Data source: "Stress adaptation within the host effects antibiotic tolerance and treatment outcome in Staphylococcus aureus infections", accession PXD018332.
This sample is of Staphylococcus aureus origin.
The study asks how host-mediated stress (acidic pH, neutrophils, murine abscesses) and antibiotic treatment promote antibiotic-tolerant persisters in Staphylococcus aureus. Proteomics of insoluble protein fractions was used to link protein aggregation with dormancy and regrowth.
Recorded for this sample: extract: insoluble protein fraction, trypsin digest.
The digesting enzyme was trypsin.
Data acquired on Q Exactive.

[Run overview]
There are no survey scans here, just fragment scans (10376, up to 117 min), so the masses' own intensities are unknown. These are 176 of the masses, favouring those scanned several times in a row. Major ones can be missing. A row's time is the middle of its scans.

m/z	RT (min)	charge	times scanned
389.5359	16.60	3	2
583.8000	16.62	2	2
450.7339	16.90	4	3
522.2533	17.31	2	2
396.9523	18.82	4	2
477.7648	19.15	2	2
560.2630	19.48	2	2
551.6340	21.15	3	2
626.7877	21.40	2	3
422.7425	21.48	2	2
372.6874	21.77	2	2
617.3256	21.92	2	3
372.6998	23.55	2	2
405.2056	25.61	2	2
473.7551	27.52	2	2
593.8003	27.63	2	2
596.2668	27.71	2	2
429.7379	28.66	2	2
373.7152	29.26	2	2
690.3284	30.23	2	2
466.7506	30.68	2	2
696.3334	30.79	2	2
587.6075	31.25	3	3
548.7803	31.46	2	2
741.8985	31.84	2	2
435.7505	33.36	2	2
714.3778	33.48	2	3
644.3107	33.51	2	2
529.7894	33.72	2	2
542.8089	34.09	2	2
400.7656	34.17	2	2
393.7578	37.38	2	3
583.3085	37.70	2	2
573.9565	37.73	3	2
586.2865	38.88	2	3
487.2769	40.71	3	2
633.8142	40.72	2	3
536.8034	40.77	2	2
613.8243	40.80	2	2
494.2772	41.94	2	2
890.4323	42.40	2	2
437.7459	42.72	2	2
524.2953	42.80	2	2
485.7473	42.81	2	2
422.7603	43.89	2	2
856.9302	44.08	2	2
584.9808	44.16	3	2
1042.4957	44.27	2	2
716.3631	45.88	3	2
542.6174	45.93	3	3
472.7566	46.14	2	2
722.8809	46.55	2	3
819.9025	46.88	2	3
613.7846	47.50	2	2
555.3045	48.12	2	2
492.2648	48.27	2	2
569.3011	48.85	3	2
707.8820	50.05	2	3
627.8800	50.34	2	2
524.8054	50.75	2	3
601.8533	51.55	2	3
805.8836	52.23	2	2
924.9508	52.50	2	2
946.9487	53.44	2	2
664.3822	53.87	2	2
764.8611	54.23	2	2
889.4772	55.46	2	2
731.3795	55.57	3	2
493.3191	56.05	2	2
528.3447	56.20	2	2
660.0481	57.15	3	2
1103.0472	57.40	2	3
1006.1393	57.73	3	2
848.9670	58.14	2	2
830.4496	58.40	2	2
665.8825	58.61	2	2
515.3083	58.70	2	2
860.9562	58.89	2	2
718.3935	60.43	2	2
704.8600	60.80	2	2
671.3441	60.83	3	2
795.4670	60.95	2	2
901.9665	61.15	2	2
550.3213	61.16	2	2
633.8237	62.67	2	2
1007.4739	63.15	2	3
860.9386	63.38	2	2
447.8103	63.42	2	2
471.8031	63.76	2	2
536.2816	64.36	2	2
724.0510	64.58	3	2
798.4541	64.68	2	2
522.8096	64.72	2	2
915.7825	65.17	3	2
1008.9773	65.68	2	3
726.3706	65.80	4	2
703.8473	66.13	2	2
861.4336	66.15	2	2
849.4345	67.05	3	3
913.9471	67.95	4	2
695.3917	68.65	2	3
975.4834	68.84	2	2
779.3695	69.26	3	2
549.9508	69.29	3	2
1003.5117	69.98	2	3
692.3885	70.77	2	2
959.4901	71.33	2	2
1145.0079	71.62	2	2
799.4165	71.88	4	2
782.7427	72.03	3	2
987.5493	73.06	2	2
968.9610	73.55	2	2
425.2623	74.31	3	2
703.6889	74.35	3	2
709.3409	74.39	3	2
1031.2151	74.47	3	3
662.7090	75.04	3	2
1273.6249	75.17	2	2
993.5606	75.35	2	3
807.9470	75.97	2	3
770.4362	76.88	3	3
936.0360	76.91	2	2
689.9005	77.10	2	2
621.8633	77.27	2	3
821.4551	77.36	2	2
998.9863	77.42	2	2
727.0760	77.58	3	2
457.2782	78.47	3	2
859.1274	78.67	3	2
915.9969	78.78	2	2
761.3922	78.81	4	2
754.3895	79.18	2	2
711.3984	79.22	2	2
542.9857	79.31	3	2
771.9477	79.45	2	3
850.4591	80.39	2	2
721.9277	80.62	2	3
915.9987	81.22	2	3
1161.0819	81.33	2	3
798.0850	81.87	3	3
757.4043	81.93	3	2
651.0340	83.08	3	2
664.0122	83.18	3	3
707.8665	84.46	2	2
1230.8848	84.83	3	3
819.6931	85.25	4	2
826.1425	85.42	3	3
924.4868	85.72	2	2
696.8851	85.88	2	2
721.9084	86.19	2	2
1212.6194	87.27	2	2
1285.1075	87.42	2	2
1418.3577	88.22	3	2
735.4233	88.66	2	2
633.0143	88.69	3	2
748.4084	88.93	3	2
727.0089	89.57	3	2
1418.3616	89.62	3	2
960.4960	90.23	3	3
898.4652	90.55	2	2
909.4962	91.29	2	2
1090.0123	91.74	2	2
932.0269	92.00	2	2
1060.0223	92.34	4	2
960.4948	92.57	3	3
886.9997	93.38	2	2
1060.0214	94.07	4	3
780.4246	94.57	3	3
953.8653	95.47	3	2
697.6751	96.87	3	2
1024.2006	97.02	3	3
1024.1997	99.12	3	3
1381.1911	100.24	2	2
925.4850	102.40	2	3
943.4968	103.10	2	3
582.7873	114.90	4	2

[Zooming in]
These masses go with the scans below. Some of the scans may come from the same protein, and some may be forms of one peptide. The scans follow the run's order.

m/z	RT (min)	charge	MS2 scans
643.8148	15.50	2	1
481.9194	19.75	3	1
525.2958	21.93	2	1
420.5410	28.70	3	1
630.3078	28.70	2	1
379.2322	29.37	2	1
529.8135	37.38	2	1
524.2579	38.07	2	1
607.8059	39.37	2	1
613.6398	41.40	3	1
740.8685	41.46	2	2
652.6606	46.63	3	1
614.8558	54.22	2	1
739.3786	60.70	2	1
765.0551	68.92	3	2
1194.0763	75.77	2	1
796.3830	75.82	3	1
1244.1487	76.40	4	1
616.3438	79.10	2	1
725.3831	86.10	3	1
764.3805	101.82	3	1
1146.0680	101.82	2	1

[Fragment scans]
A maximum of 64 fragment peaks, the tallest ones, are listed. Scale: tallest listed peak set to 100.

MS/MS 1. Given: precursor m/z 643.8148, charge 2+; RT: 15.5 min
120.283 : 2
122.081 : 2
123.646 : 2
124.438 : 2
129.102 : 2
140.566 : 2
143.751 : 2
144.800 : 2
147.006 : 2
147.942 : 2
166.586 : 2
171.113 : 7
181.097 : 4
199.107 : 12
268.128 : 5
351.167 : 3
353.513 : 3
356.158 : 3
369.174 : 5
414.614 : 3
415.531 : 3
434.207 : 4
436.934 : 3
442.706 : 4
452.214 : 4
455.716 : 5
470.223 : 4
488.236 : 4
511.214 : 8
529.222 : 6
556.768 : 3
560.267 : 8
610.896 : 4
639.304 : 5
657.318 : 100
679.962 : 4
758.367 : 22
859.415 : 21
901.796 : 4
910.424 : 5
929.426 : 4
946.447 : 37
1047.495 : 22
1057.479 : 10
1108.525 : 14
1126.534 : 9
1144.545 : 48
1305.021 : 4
Likeliest peptide: AAPTSTTPPSNDK (99%)
Labelled peaks: 129.102 y1-H2O | 171.113 PT-CO internal | 181.097 PT-H2O internal | 199.107 PT internal | 488.236 PTSTT internal | 511.214 PPSND internal | 560.267 y5 | 639.304 y6-H2O | 657.318 y6 | 758.367 y7 | 859.415 y8 | 929.426 y9-NH3 | 946.447 y9 | 1047.495 y10 | 1126.534 y11-H2O | 1144.545 y11

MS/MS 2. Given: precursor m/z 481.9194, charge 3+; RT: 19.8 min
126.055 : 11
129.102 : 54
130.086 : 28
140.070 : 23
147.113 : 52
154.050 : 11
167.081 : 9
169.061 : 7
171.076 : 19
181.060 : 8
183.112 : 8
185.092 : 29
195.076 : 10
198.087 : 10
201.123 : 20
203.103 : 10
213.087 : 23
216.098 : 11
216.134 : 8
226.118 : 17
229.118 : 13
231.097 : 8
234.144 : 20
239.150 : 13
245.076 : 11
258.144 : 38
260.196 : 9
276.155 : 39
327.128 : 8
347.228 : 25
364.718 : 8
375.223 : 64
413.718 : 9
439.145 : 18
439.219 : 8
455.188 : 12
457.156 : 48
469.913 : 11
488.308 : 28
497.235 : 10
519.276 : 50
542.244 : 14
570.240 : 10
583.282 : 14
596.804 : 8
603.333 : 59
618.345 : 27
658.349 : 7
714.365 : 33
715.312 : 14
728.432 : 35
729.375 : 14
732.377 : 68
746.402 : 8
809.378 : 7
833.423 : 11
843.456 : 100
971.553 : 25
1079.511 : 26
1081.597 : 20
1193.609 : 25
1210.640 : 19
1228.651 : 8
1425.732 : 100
Likeliest peptide: QSEQKPQVGDLSK (99%)
Labelled peaks: 129.102 y1-H2O | 130.086 y1-NH3 | 147.113 y1 | 198.087 b2-H2O | 216.098 b2 | 216.134 y2-H2O | 234.144 y2 | 327.128 b3-H2O | 347.228 y3 | 413.718 y8-NH3(2+) | 455.188 b4-H2O | 497.235 PQVGD internal | 519.276 y5 | 583.282 b5-H2O | 596.804 b11-H2O(2+) | 618.345 y6 | 658.349 y12(2+) | 729.375 y7-NH3 | 746.402 y7 | 809.378 b7-NH3 | 843.456 y8 | 971.553 y9 | 1079.511 b10-H2O | 1081.597 y10-H2O | 1210.640 y11-H2O | 1228.651 y11

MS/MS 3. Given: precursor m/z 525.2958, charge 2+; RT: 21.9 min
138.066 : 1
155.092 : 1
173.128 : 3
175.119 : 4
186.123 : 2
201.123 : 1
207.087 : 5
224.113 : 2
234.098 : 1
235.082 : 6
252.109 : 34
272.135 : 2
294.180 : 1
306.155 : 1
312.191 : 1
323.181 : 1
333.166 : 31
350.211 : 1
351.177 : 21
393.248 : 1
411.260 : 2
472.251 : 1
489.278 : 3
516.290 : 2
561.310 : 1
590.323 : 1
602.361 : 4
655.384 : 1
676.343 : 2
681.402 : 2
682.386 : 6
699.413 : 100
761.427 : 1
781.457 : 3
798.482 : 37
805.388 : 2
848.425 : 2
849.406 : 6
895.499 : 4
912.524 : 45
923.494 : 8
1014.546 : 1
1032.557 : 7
Likeliest peptide: HNVPITVNR (99%)
Labelled peaks: 173.128 TV-CO internal | 175.119 y1 | 201.123 TV internal | 224.113 a2 | 234.098 b2-H2O | 235.082 b2-NH3 | 252.109 b2 | 272.135 y2-NH3 | 294.180 PIT-H2O internal | 312.191 PIT internal | 323.181 a3 | 333.166 b3-H2O | 350.211 y6(2+) | 351.177 b3 | 411.260 VPIT internal | 472.251 y4-NH3 | 489.278 y4 | 516.290 precursor-H2O(2+) | 561.310 b5 | 602.361 y5 | 681.402 y6-H2O | 682.386 y6-NH3 | 699.413 y6 | 761.427 b7 | 781.457 y7-NH3 | 798.482 y7 | 895.499 y8-NH3 | 912.524 y8

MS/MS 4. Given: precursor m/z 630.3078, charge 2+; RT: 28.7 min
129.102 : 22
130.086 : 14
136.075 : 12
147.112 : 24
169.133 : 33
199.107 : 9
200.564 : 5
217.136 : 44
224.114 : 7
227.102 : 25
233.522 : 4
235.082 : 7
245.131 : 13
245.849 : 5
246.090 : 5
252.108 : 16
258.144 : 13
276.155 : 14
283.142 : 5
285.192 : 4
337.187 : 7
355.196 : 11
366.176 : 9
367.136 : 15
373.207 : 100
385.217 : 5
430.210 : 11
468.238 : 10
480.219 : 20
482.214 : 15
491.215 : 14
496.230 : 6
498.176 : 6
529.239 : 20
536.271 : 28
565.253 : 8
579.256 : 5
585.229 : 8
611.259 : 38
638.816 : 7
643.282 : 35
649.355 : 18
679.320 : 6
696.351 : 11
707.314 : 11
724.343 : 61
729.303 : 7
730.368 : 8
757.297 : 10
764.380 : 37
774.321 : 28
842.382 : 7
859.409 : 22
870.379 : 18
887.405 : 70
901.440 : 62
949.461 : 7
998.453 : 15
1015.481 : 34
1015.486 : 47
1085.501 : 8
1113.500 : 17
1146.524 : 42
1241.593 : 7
Likeliest peptide: LMNHDLYPEK (99%)
Labelled peaks: 129.102 y1-H2O | 130.086 y1-NH3 | 136.075 Y immonium | 147.112 y1 | 199.107 PE-CO internal | 217.136 a2 | 224.114 NH-CO internal | 227.102 PE internal | 245.131 b2 | 246.090 MN internal | 252.108 NH internal | 258.144 y2-H2O | 276.155 y2 | 355.196 y3-H2O | 366.176 HDL internal | 367.136 NHD internal | 373.207 y3 | 468.238 a4 | 480.219 NHDL internal | 496.230 b4 | 498.176 MNHD internal | 529.239 HDLY internal | 536.271 y4 | 565.253 y9-NH3(2+) | 611.259 b5 | 649.355 y5 | 696.351 a6 | 707.314 b6-NH3 | 724.343 b6 | 764.380 y6 | 859.409 a7 | 870.379 b7-NH3 | 887.405 b7 | 901.440 y7 | 998.453 y8-NH3 | 1015.486 y8 | 1085.501 a9 | 1113.500 b9 | 1146.524 y9

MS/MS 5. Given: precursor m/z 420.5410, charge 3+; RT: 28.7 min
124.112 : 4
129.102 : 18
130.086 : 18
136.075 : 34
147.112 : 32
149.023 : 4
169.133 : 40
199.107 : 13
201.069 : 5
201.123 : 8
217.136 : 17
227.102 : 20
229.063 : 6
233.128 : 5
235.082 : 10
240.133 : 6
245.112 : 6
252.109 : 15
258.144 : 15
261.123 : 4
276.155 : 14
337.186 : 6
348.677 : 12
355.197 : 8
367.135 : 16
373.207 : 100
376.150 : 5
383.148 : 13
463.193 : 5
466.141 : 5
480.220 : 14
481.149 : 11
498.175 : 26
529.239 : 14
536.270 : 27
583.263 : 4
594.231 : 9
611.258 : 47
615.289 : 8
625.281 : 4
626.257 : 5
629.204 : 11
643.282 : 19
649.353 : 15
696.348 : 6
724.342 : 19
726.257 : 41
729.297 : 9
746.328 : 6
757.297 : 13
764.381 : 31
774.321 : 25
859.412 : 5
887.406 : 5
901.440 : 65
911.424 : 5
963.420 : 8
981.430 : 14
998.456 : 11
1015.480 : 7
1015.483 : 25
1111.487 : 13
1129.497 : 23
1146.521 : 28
Same neutral mass as scan 4, in a different charge state and at about the same time. Shared peaks include that scan's y2, y3, y4, y5, y6, y7, y8 and y9.
Likeliest peptide: LMNHDLYPEK (99%)
Labelled peaks: 129.102 y1-H2O | 130.086 y1-NH3 | 136.075 Y immonium | 147.112 y1 | 199.107 PE-CO internal | 217.136 a2 | 227.102 PE internal | 233.128 YP-CO internal | 252.109 NH internal | 258.144 y2-H2O | 261.123 YP internal | 276.155 y2 | 355.197 y3-H2O | 367.135 NHD internal | 373.207 y3 | 383.148 MNH internal | 480.220 NHDL internal | 498.175 MNHD internal | 529.239 HDLY internal | 536.270 y4 | 583.263 a5 | 594.231 b5-NH3 | 611.258 b5 | 649.353 y5 | 696.348 a6 | 724.342 b6 | 764.381 y6 | 859.412 a7 | 887.406 b7 | 901.440 y7 | 998.456 y8-NH3 | 1015.483 y8 | 1129.497 y9-NH3 | 1146.521 y9

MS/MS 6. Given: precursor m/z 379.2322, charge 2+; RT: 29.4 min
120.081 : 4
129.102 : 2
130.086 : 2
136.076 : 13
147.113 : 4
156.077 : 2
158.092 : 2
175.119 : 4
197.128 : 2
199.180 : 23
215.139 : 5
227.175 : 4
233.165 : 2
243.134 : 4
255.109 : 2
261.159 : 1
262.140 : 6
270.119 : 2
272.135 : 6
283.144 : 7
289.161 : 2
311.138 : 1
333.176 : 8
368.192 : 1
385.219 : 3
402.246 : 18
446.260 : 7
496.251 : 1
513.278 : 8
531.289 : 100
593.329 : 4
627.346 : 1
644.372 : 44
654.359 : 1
Likeliest peptide: LIAVDAR (75%) / other (25%)
Labelled peaks: 158.092 y1-NH3 | 175.119 y1 | 199.180 a2 | 227.175 b2 | 513.278 y5-H2O | 531.289 y5 | 627.346 y6-NH3 | 644.372 y6

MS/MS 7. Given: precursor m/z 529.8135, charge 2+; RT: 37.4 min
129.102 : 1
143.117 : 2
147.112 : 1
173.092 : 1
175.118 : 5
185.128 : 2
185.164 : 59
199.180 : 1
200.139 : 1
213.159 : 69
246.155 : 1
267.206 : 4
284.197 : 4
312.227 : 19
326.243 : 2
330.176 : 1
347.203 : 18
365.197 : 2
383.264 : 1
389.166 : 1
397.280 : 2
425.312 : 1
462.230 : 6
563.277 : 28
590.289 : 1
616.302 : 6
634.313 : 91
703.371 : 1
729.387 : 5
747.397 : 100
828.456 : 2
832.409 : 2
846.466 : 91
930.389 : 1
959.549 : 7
Likeliest peptide: VLVIATDTAR (99%)
Labelled peaks: 173.092 AT internal | 175.118 y1 | 185.128 IA internal | 185.164 a2 | 213.159 b2 | 246.155 y2 | 284.197 VIA internal | 312.227 b3 | 326.243 LVI internal | 330.176 y3-NH3 | 347.203 y3 | 365.197 y7-H2O(2+) | 389.166 ATDT internal | 397.280 LVIA internal | 425.312 b4 | 462.230 y4 | 563.277 y5 | 616.302 y6-H2O | 634.313 y6 | 729.387 y7-H2O | 747.397 y7 | 828.456 y8-H2O | 846.466 y8 | 959.549 y9

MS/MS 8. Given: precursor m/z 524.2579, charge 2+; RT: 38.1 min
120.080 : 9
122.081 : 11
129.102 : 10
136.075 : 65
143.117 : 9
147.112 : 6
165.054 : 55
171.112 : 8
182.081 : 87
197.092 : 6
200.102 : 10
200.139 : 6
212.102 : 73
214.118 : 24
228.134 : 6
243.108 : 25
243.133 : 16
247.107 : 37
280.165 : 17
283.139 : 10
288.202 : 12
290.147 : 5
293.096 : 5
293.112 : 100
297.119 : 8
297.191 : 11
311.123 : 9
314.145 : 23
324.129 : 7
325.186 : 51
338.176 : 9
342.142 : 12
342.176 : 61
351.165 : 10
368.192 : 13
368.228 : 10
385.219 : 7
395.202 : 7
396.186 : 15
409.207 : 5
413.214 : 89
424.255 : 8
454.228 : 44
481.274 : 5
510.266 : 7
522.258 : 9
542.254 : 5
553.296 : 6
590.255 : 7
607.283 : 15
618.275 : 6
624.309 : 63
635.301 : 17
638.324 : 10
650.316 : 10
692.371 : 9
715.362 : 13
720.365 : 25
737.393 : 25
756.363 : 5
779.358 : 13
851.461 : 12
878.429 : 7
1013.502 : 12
Likeliest peptide: VNQAPNIEY (99%)
Labelled peaks: 136.075 Y immonium | 182.081 y1 | 197.092 b2-NH3 | 200.102 QA internal | 200.139 NI-CO internal | 212.102 PN internal | 214.118 b2 | 228.134 NI internal | 243.108 NQ internal | 243.133 IE internal | 283.139 APN internal | 293.112 y2-H2O | 311.123 y2 | 314.145 NQA internal | 325.186 PNI internal | 342.176 b3 | 385.219 a4 | 395.202 b4-H2O | 396.186 b4-NH3 | 413.214 b4 | 454.228 PNIE internal | 510.266 b5 | 607.283 b6-NH3 | 618.275 y5-NH3 | 624.309 b6 | 635.301 y5 | 720.365 b7-NH3 | 737.393 b7

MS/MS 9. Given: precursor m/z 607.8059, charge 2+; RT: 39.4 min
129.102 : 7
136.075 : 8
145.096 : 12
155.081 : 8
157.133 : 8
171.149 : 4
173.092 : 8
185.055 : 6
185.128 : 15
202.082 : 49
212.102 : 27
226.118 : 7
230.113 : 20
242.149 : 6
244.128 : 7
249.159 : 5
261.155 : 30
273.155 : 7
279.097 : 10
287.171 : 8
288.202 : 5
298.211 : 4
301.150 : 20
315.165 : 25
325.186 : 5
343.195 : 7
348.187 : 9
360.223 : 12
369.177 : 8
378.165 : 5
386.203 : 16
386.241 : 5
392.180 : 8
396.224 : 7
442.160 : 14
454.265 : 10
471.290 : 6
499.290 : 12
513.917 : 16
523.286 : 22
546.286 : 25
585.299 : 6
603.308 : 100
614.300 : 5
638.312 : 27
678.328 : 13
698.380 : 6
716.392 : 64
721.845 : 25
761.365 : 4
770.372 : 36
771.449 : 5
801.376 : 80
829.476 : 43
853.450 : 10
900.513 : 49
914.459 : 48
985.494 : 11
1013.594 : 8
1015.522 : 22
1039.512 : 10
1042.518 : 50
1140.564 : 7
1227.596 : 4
Likeliest peptide: unidentified
Seems to contain ions of: SNIALIGPTGSGK (2+, m/z 607.84): 202.082 b2 | 315.165 b3 | 348.187 y4 | 386.203 b4 | 499.290 b5 | 546.286 y6 | 603.308 y7 | 716.392 y8 | 829.476 y9 | 900.513 y10 | 1013.594 y11

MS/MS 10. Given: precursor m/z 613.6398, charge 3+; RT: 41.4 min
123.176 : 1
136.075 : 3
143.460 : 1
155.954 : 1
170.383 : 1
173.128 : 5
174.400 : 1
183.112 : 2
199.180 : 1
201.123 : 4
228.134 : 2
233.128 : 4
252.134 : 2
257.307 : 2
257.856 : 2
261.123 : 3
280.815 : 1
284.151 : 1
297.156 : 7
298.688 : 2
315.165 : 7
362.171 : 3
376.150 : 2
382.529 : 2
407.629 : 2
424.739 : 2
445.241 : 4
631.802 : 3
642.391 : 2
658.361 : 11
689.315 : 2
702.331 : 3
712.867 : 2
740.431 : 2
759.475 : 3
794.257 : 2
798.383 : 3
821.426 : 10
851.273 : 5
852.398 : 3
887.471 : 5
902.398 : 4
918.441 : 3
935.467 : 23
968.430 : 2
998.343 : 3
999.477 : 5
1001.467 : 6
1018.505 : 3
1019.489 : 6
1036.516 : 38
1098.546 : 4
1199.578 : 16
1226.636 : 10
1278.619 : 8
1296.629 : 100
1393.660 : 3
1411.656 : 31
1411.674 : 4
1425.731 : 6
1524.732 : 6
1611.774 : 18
Likeliest peptide: GGISIDPYTNYGRPNSK (99%)
Labelled peaks: 136.075 Y immonium | 173.128 IS-CO internal | 183.112 IS-H2O internal | 201.123 IS internal | 228.134 b3 | 233.128 PY-CO internal | 261.123 PY internal | 297.156 b4-H2O | 315.165 b4 | 362.171 PYT internal | 376.150 DPY internal | 445.241 y4 | 658.361 y6 | 821.426 y7 | 918.441 y8-NH3 | 935.467 y8 | 1018.505 y9-H2O | 1019.489 y9-NH3 | 1036.516 y9 | 1199.578 y10 | 1278.619 y11-H2O | 1296.629 y11 | 1411.656 y12 | 1524.732 y13 | 1611.774 y14

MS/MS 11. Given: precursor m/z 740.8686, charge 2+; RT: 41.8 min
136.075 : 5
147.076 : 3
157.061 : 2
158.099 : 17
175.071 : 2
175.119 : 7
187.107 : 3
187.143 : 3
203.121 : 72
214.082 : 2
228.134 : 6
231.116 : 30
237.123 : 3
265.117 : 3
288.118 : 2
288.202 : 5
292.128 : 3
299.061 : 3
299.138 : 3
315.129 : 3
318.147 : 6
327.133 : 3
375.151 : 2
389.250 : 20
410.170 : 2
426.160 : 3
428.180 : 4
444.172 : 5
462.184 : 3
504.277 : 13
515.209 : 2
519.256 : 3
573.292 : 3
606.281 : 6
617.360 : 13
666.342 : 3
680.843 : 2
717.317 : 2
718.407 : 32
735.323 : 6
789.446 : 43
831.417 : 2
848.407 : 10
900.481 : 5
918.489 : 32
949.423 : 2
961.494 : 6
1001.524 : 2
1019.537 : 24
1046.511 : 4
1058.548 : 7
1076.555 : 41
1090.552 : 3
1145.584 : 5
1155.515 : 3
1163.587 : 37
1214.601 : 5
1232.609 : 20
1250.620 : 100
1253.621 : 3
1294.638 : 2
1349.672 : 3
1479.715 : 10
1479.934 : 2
Likeliest peptide: MVSSGTEATLDTLR (99%)
Labelled peaks: 147.076 SS-CO internal | 157.061 SS-H2O internal | 175.071 SS internal | 175.119 y1 | 187.107 VS internal | 203.121 a2 | 231.116 b2 | 288.118 GTE internal | 288.202 y2 | 318.147 b3 | 375.151 SGTE internal | 389.250 y3 | 504.277 y4 | 573.292 y11-H2O(2+) | 617.360 y5 | 666.342 y13-H2O(2+) | 718.407 y6 | 789.446 y7 | 900.481 y8-H2O | 918.489 y8 | 1001.524 y9-H2O | 1019.537 y9 | 1058.548 y10-H2O | 1076.555 y10 | 1145.584 y11-H2O | 1163.587 y11 | 1232.609 y12-H2O | 1250.620 y12

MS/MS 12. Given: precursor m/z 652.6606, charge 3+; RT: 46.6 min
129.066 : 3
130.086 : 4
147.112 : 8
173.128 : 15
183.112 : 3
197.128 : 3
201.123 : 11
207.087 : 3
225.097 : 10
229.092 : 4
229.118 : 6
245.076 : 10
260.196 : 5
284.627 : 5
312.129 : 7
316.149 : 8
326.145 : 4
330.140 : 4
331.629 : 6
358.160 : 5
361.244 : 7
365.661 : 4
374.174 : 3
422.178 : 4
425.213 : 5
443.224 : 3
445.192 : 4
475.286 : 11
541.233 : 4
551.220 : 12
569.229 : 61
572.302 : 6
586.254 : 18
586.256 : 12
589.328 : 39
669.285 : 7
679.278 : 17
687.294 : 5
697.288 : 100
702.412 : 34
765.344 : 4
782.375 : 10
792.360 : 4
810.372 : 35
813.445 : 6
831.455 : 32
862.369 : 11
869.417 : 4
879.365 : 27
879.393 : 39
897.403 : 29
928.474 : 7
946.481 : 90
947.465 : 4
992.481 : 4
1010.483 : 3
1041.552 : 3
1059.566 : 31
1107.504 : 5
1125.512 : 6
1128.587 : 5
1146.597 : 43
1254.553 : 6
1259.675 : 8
Likeliest peptide: HSTNEQLSLDEINNTIK (99%)
Labelled peaks: 130.086 y1-NH3 | 147.112 y1 | 173.128 LS-CO internal | 183.112 LS-H2O internal | 201.123 LS internal | 207.087 b2-H2O | 225.097 b2 | 229.092 NN internal | 229.118 LD internal | 245.076 DE internal | 260.196 y2 | 312.129 NNT-H2O internal | 316.149 SLD internal | 326.145 b3 | 330.140 NNT internal | 358.160 LDE internal | 361.244 y3 | 422.178 b4-H2O | 443.224 INNT internal | 445.192 SLDE internal | 475.286 y4 | 541.233 a5 | 551.220 b5-H2O | 569.229 b5 | 572.302 y5-NH3 | 589.328 y5 | 679.278 b6-H2O | 697.288 b6 | 702.412 y6 | 782.375 a7 | 792.360 b7-H2O | 810.372 b7 | 813.445 y7-H2O | 831.455 y7 | 879.393 b8-H2O | 897.403 b8 | 928.474 y8-H2O | 946.481 y8 | 992.481 b9-H2O | 1010.483 b9 | 1041.552 y9-H2O | 1059.566 y9 | 1107.504 b10-H2O | 1125.512 b10 | 1128.587 y10-H2O | 1146.597 y10 | 1254.553 b11 | 1259.675 y11

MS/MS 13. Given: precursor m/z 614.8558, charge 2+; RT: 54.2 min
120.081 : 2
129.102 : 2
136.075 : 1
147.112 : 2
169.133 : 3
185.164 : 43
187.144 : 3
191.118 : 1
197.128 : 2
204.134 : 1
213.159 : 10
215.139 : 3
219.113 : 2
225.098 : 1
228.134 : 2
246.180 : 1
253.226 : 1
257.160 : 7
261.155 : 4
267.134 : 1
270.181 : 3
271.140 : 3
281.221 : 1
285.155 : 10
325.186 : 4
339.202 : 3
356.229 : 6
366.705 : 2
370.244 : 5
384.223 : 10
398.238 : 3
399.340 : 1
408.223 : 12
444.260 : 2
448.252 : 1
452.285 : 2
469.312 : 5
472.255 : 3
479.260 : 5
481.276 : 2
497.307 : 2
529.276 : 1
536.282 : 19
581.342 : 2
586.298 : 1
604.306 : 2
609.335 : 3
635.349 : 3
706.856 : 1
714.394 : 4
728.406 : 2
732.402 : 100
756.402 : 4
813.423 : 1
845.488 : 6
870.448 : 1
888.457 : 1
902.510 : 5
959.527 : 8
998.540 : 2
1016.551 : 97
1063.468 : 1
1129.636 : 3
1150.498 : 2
Likeliest peptide: VIGGGLPVGAFGGK (99%)
Labelled peaks: 120.081 F immonium | 129.102 y1-H2O | 147.112 y1 | 169.133 PV-CO internal | 185.164 a2 | 191.118 AF-CO internal | 197.128 PV internal | 204.134 y2 | 213.159 b2 | 219.113 AF internal | 228.134 IGG internal | 261.155 y3 | 270.181 b3 | 285.155 IGGG internal | 325.186 GGLP internal | 356.229 a5 | 366.705 y8(2+) | 384.223 b5 | 408.223 y4 | 469.312 a6 | 472.255 PVGAF internal | 479.260 y5 | 497.307 b6 | 529.276 PVGAFG internal | 536.282 y6 | 635.349 y7 | 732.402 y8 | 845.488 y9 | 902.510 y10 | 959.527 y11 | 1016.551 y12 | 1129.636 y13

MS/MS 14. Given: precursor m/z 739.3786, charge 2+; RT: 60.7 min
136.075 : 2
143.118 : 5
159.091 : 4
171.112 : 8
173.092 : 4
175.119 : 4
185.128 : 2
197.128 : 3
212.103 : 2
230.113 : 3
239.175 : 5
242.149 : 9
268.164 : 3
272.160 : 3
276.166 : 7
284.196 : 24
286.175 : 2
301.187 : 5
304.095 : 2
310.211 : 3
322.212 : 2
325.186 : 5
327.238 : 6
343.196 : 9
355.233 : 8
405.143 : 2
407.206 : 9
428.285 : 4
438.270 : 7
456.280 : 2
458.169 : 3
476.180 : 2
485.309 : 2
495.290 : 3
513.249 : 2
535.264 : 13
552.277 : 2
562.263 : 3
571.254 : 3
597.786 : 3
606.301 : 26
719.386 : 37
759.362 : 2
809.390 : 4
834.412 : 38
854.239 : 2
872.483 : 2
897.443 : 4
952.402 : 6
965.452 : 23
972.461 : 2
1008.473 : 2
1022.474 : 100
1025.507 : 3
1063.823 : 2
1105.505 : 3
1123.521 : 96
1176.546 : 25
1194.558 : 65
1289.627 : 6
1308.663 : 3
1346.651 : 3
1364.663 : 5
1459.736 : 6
Likeliest peptide: LGIATGMDLAQMTR (99%)
Labelled peaks: 143.118 a2 | 171.112 b2 | 173.092 AT internal | 175.119 y1 | 185.128 IA internal | 212.103 ATG-H2O internal | 230.113 ATG internal | 242.149 GIA internal | 268.164 IAT-H2O internal | 276.166 y2 | 284.196 b3 | 286.175 IAT internal | 304.095 GMD internal | 327.238 a4 | 343.196 GIAT internal | 355.233 b4 | 405.143 TGMD internal | 407.206 y3 | 428.285 a5 | 438.270 b5-H2O | 456.280 b5 | 495.290 b6-H2O | 535.264 y4 | 562.263 y10(2+) | 597.786 y11(2+) | 606.301 y5 | 719.386 y6 | 759.362 b8 | 834.412 y7 | 965.452 y8 | 1022.474 y9 | 1105.505 y10-H2O | 1123.521 y10 | 1176.546 y11-H2O | 1194.558 y11 | 1289.627 y12-H2O | 1346.651 y13-H2O | 1364.663 y13
Probably mixed in: SKEEYEWLQQSTFNFPGK (3+, m/z 740.02): 301.187 y3 | 897.443 y8 | 952.402 b7 | 1025.507 y9

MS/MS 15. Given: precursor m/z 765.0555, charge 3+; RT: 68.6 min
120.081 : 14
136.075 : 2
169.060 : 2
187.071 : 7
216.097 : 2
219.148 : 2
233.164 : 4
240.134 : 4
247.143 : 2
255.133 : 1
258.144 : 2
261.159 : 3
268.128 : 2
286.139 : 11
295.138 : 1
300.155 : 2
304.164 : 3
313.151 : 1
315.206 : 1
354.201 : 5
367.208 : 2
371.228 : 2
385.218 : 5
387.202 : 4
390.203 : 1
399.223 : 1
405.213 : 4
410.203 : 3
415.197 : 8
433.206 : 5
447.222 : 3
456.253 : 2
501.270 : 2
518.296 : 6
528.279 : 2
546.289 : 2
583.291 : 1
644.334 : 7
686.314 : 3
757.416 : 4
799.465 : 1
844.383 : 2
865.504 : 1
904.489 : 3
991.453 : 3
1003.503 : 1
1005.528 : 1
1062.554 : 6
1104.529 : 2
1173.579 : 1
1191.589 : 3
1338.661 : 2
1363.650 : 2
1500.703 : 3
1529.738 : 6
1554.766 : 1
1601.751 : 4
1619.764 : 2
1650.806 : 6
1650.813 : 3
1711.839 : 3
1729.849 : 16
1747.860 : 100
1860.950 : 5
Likeliest peptide: EGVFLPPSQFEGTFLSTAHTK (99%)
Labelled peaks: 120.081 F immonium | 169.060 b2-H2O | 187.071 b2 | 216.097 SQ internal | 219.148 VF-CO internal | 233.164 FL-CO internal | 247.143 VF internal | 258.144 a3 | 261.159 FL internal | 268.128 b3-H2O | 286.139 b3 | 295.138 PSQ-H2O internal | 304.164 GVF internal | 313.151 PSQ internal | 367.208 y3-H2O | 385.218 y3 | 405.213 a4 | 410.203 PPSQ internal | 415.197 b4-H2O | 433.206 b4 | 456.253 y4 | 518.296 a5 | 528.279 b5-H2O | 546.289 b5 | 644.334 y6 | 686.314 PPSQFE internal | 757.416 y7 | 904.489 y8 | 1005.528 y9 | 1062.554 y10 | 1173.579 y11-H2O | 1191.589 y11 | 1338.661 y12 | 1650.813 y15 | 1729.849 y16-H2O | 1747.860 y16 | 1860.950 y17

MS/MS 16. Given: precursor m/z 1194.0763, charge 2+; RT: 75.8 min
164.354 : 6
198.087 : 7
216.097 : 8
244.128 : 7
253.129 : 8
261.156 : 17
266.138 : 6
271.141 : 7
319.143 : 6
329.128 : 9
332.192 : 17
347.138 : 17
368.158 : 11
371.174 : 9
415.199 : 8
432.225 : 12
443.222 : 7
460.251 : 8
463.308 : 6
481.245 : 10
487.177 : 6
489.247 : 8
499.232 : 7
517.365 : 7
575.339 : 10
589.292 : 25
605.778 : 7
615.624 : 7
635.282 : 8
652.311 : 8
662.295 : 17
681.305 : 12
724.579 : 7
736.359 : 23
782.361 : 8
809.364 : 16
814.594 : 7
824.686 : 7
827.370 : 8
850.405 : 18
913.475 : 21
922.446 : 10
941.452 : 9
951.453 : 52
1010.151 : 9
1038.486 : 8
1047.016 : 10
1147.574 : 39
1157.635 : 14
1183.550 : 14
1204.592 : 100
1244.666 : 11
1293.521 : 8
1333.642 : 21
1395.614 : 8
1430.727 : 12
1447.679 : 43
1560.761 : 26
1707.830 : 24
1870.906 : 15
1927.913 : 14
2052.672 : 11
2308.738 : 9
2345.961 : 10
Likeliest peptide: AGSMIGYFLNEGPVTNFEQANK (99%)
Labelled peaks: 198.087 b3-H2O | 216.097 b3 | 244.128 y2-NH3 | 261.156 y2 | 319.143 a4 | 329.128 b4-H2O | 332.192 y3 | 347.138 b4 | 368.158 GYF internal | 443.222 y4-NH3 | 460.251 y4 | 481.245 IGYF internal | 499.232 b6-H2O | 589.292 y5 | 662.295 b7-H2O | 736.359 y6 | 809.364 b8-H2O | 827.370 b8 | 850.405 y7 | 922.446 b9-H2O | 951.453 y8 | 1147.574 y10 | 1183.550 b11 | 1204.592 y11 | 1333.642 y12 | 1447.679 y13 | 1560.761 y14 | 1707.830 y15 | 1870.906 y16

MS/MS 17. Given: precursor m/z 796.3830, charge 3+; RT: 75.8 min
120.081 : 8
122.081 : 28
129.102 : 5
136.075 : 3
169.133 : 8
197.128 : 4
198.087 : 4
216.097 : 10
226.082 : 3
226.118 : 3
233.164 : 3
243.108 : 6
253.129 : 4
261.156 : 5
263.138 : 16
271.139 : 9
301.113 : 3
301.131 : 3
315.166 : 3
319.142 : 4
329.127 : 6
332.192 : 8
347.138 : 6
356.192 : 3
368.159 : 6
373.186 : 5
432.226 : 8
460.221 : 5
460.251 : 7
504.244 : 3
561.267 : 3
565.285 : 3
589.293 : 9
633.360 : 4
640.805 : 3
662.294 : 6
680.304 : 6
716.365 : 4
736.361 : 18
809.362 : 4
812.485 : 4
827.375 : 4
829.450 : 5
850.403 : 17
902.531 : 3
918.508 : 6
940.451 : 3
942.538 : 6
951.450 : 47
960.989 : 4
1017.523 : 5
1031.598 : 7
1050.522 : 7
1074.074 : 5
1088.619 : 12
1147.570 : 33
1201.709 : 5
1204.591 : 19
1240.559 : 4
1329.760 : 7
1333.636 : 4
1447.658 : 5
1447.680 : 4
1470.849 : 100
The same neutral mass as scan 16, at another charge and at about the same time. The peaks in common include scan 16's y5, y6, y7, y8, y10, y11, y12 and y13.
Likeliest peptide: AGSMIGYFLNEGPVTNFEQANK (99%)
Labelled peaks: 120.081 F immonium | 129.102 y1-H2O | 136.075 Y immonium | 169.133 PV-CO internal | 197.128 PV internal | 198.087 b3-H2O | 216.097 b3 | 261.156 y2 | 301.113 NEG internal | 315.166 y3-NH3 | 319.142 a4 | 329.127 b4-H2O | 332.192 y3 | 347.138 b4 | 368.159 GYF internal | 432.226 a5 | 460.221 b5 | 460.251 y4 | 504.244 FLNE internal | 565.285 y10-H2O(2+) | 589.293 y5 | 662.294 b7-H2O | 680.304 b7 | 736.361 y6 | 809.362 b8-H2O | 827.375 b8 | 850.403 y7 | 940.451 b9 | 951.450 y8 | 1050.522 y9 | 1147.570 y10 | 1204.591 y11 | 1240.559 b12 | 1333.636 y12 | 1447.680 y13

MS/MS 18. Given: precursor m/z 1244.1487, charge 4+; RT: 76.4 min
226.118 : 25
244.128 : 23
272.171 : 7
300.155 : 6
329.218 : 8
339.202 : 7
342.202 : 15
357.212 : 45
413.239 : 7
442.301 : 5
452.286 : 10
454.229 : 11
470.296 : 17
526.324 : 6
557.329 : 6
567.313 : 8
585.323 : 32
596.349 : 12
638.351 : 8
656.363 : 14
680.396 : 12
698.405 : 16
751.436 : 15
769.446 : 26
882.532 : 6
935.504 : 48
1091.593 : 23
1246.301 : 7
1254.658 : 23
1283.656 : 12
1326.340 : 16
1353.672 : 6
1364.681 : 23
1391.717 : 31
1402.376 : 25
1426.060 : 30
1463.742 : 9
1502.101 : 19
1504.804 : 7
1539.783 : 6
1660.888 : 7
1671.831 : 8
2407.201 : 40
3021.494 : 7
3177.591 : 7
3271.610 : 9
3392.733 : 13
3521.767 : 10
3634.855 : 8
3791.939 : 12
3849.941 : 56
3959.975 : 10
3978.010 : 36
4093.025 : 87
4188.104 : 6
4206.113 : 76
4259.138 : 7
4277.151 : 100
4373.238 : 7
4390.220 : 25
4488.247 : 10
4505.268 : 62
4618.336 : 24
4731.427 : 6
Likeliest peptide: no peptide assigned

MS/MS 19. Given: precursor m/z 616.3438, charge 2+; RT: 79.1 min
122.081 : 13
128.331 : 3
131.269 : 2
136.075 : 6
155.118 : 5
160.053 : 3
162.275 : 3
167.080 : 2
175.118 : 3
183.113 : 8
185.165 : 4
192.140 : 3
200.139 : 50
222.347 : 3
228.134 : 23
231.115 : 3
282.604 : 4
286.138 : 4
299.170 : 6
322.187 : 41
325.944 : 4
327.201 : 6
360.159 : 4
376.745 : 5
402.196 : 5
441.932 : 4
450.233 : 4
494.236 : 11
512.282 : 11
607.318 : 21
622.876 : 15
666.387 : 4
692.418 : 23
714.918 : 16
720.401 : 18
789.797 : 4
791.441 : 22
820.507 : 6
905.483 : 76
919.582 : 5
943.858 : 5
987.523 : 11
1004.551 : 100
Likeliest peptide: NIVNAILGDFR (99%)
Labelled peaks: 175.118 y1 | 200.139 a2 | 228.134 b2 | 286.138 LGD internal | 299.170 NAI internal | 322.187 y2 | 327.201 b3 | 494.236 y4 | 512.282 b5 | 607.318 y5 | 720.401 y6 | 791.441 y7 | 905.483 y8 | 987.523 y9-NH3 | 1004.551 y9

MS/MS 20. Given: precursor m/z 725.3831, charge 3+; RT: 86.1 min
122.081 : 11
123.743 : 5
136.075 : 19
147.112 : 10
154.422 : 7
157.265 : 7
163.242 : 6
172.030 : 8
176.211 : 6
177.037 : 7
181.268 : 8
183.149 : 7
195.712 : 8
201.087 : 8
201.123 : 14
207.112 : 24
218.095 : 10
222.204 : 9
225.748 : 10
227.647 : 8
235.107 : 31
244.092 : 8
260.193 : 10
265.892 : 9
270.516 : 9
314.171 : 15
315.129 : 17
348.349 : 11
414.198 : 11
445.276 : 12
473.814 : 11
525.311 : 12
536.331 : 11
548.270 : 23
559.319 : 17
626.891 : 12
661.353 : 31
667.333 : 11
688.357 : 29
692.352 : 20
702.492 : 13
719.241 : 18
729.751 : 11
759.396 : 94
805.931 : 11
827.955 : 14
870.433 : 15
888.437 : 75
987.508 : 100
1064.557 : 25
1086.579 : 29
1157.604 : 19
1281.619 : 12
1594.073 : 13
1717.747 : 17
Likeliest peptide: AYIEAIINEAVVEAENQGIK (99%)
Labelled peaks: 136.075 Y immonium | 147.112 y1 | 201.087 EA internal | 207.112 a2 | 235.107 b2 | 244.092 NE internal | 260.193 y2 | 314.171 IEA internal | 315.129 NEA internal | 414.198 NEAV internal | 445.276 y4 | 548.270 b5 | 559.319 y5 | 661.353 b6 | 688.357 y6 | 759.396 y7 | 870.433 y8-H2O | 888.437 y8 | 987.508 y9 | 1086.579 y10 | 1157.604 y11

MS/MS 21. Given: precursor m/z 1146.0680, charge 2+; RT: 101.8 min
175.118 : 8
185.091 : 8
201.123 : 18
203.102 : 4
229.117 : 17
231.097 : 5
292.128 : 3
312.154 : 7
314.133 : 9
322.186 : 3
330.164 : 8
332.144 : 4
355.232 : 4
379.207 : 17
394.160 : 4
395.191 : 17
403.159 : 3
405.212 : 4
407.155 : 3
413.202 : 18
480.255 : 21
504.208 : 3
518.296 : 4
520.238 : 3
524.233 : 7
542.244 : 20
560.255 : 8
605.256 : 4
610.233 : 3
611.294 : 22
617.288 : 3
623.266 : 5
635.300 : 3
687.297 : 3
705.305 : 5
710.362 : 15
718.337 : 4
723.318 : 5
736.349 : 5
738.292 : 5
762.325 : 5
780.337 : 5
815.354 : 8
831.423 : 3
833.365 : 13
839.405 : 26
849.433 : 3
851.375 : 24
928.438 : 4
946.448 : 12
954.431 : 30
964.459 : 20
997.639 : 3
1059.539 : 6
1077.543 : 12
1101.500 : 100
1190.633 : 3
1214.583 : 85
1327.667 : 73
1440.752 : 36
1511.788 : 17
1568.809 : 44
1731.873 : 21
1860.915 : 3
Likeliest peptide: DITTEYGALLIFDEVMTGFR (99%)
Labelled peaks: 175.118 y1 | 185.091 TT-H2O internal | 201.123 a2 | 203.102 TT internal | 229.117 b2 | 231.097 TE internal | 292.128 YGA internal | 312.154 b3-H2O | 314.133 TTE-H2O internal | 322.186 y2 | 330.164 b3 | 332.144 TTE internal | 355.232 GALL internal | 379.207 y3 | 394.160 TEY internal | 405.212 YGAL internal | 413.202 b4-H2O | 480.255 y4 | 542.244 b5-H2O | 560.255 b5 | 611.294 y5 | 705.305 b6-H2O | 710.362 y6 | 723.318 b6 | 762.325 b7-H2O | 780.337 b7 | 833.365 b8-H2O | 839.405 y7 | 851.375 b8 | 946.448 b9-H2O | 954.431 y8 | 964.459 b9 | 1059.539 b10-H2O | 1077.543 b10 | 1101.500 y9 | 1190.633 b11 | 1214.583 y10 | 1327.667 y11 | 1440.752 y12 | 1511.788 y13 | 1568.809 y14 | 1731.873 y15 | 1860.915 y16

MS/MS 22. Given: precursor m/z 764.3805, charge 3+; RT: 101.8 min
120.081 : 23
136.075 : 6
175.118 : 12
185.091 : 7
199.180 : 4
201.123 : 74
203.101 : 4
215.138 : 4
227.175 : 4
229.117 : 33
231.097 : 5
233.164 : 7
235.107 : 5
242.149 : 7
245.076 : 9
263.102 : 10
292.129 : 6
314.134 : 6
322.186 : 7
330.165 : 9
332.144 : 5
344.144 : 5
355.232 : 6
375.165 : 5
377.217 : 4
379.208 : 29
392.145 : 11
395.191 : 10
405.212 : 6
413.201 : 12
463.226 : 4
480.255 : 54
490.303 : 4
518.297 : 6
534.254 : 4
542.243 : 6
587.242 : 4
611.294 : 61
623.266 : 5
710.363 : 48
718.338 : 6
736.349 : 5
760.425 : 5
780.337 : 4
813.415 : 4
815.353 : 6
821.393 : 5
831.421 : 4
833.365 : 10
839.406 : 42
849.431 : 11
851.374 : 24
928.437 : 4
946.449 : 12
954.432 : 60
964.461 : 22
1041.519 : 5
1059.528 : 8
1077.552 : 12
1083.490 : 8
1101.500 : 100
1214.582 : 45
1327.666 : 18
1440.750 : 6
Same neutral mass as scan 21, in a different charge state and at about the same time. Recurring here: that scan's y5, y6, y7, y8, y9, y10, y11 and y12.
Likeliest peptide: DITTEYGALLIFDEVMTGFR (99%)
Labelled peaks: 120.081 F immonium | 136.075 Y immonium | 175.118 y1 | 185.091 TT-H2O internal | 199.180 LL-CO internal | 201.123 a2 | 203.101 TT internal | 215.138 IT internal | 227.175 LL internal | 229.117 b2 | 231.097 TE internal | 235.107 FD-CO internal | 242.149 GAL internal | 245.076 DE internal | 263.102 FD internal | 292.129 YGA internal | 314.134 TTE-H2O internal | 322.186 y2 | 330.165 b3 | 332.144 TTE internal | 344.144 DEV internal | 355.232 GALL internal | 379.208 y3 | 392.145 FDE internal | 405.212 YGAL internal | 413.201 b4-H2O | 463.226 y4-NH3 | 480.255 y4 | 542.243 b5-H2O | 611.294 y5 | 710.363 y6 | 780.337 b7 | 821.393 y7-H2O | 833.365 b8-H2O | 839.406 y7 | 851.374 b8 | 946.449 b9-H2O | 954.432 y8 | 964.461 b9 | 1059.528 b10-H2O | 1077.552 b10 | 1083.490 y9-H2O | 1101.500 y9 | 1214.582 y10 | 1327.666 y11 | 1440.750 y12

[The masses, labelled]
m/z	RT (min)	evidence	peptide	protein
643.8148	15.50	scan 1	AAPTSTTPPSNDK	lip2
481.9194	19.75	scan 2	QSEQKPQVGDLSK	lip2
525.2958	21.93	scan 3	HNVPITVNR	hemL1
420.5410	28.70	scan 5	LMNHDLYPEK	queF
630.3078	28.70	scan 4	LMNHDLYPEK	queF
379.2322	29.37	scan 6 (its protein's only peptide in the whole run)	LIAVDAR (uncertain)	Glucose dehydrogenase (A0AA40JPY7), if the peptide is right (rests on one peptide)
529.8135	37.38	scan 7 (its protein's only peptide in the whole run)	VLVIATDTAR	mvaS (rests on one peptide)
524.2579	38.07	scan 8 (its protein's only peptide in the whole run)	VNQAPNIEY	SAV2627.1 (rests on one peptide)
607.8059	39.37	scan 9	unassigned	-
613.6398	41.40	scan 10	GGISIDPYTNYGRPNSK	queF
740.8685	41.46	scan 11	MVSSGTEATLDTLR	hemL1
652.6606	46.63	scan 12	HSTNEQLSLDEINNTIK	mntH
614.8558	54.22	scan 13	VIGGGLPVGAFGGK	hemL1
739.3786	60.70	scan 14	LGIATGMDLAQMTR	mntH
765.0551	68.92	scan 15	EGVFLPPSQFEGTFLSTAHTK	hemL1
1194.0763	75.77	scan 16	AGSMIGYFLNEGPVTNFEQANK	hemL1
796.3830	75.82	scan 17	AGSMIGYFLNEGPVTNFEQANK	hemL1
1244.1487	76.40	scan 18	unassigned	-
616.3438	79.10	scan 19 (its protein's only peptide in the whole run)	NIVNAILGDFR	mnhA2 (rests on one peptide)
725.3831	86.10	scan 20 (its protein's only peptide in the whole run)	AYIEAIINEAVVEAENQGIK	psuG (rests on one peptide)
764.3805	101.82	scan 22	DITTEYGALLIFDEVMTGFR	hemL1
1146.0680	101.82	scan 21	DITTEYGALLIFDEVMTGFR	hemL1

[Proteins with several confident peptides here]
- Scans 1 and 2: 2 peptides of Lipase 2 (lip2, P10335). These scans cover residues 183-195 and 235-247 of its 690 residues.
- Scans 3, 11, 13, 15, 16, 17, 21 and 22: 6 peptides of Glutamate-1-semialdehyde 2,1-aminomutase 1 (hemL1, P0C1P8). These scans cover residues 113-126, 227-246, 268-281, 343-373 and 389-409 of its 428 residues.
- Scans 4, 5 and 10: 2 peptides of NADPH-dependent 7-cyano-7-deazaguanine reductase (queF, Q99VP5). These scans cover residues 128-144 and 153-162 of its 166 residues.
- Scans 12 and 14: 2 peptides of Divalent metal cation transporter MntH (mntH, Q931T9). These scans cover residues 6-22 and 88-101 of its 450 residues.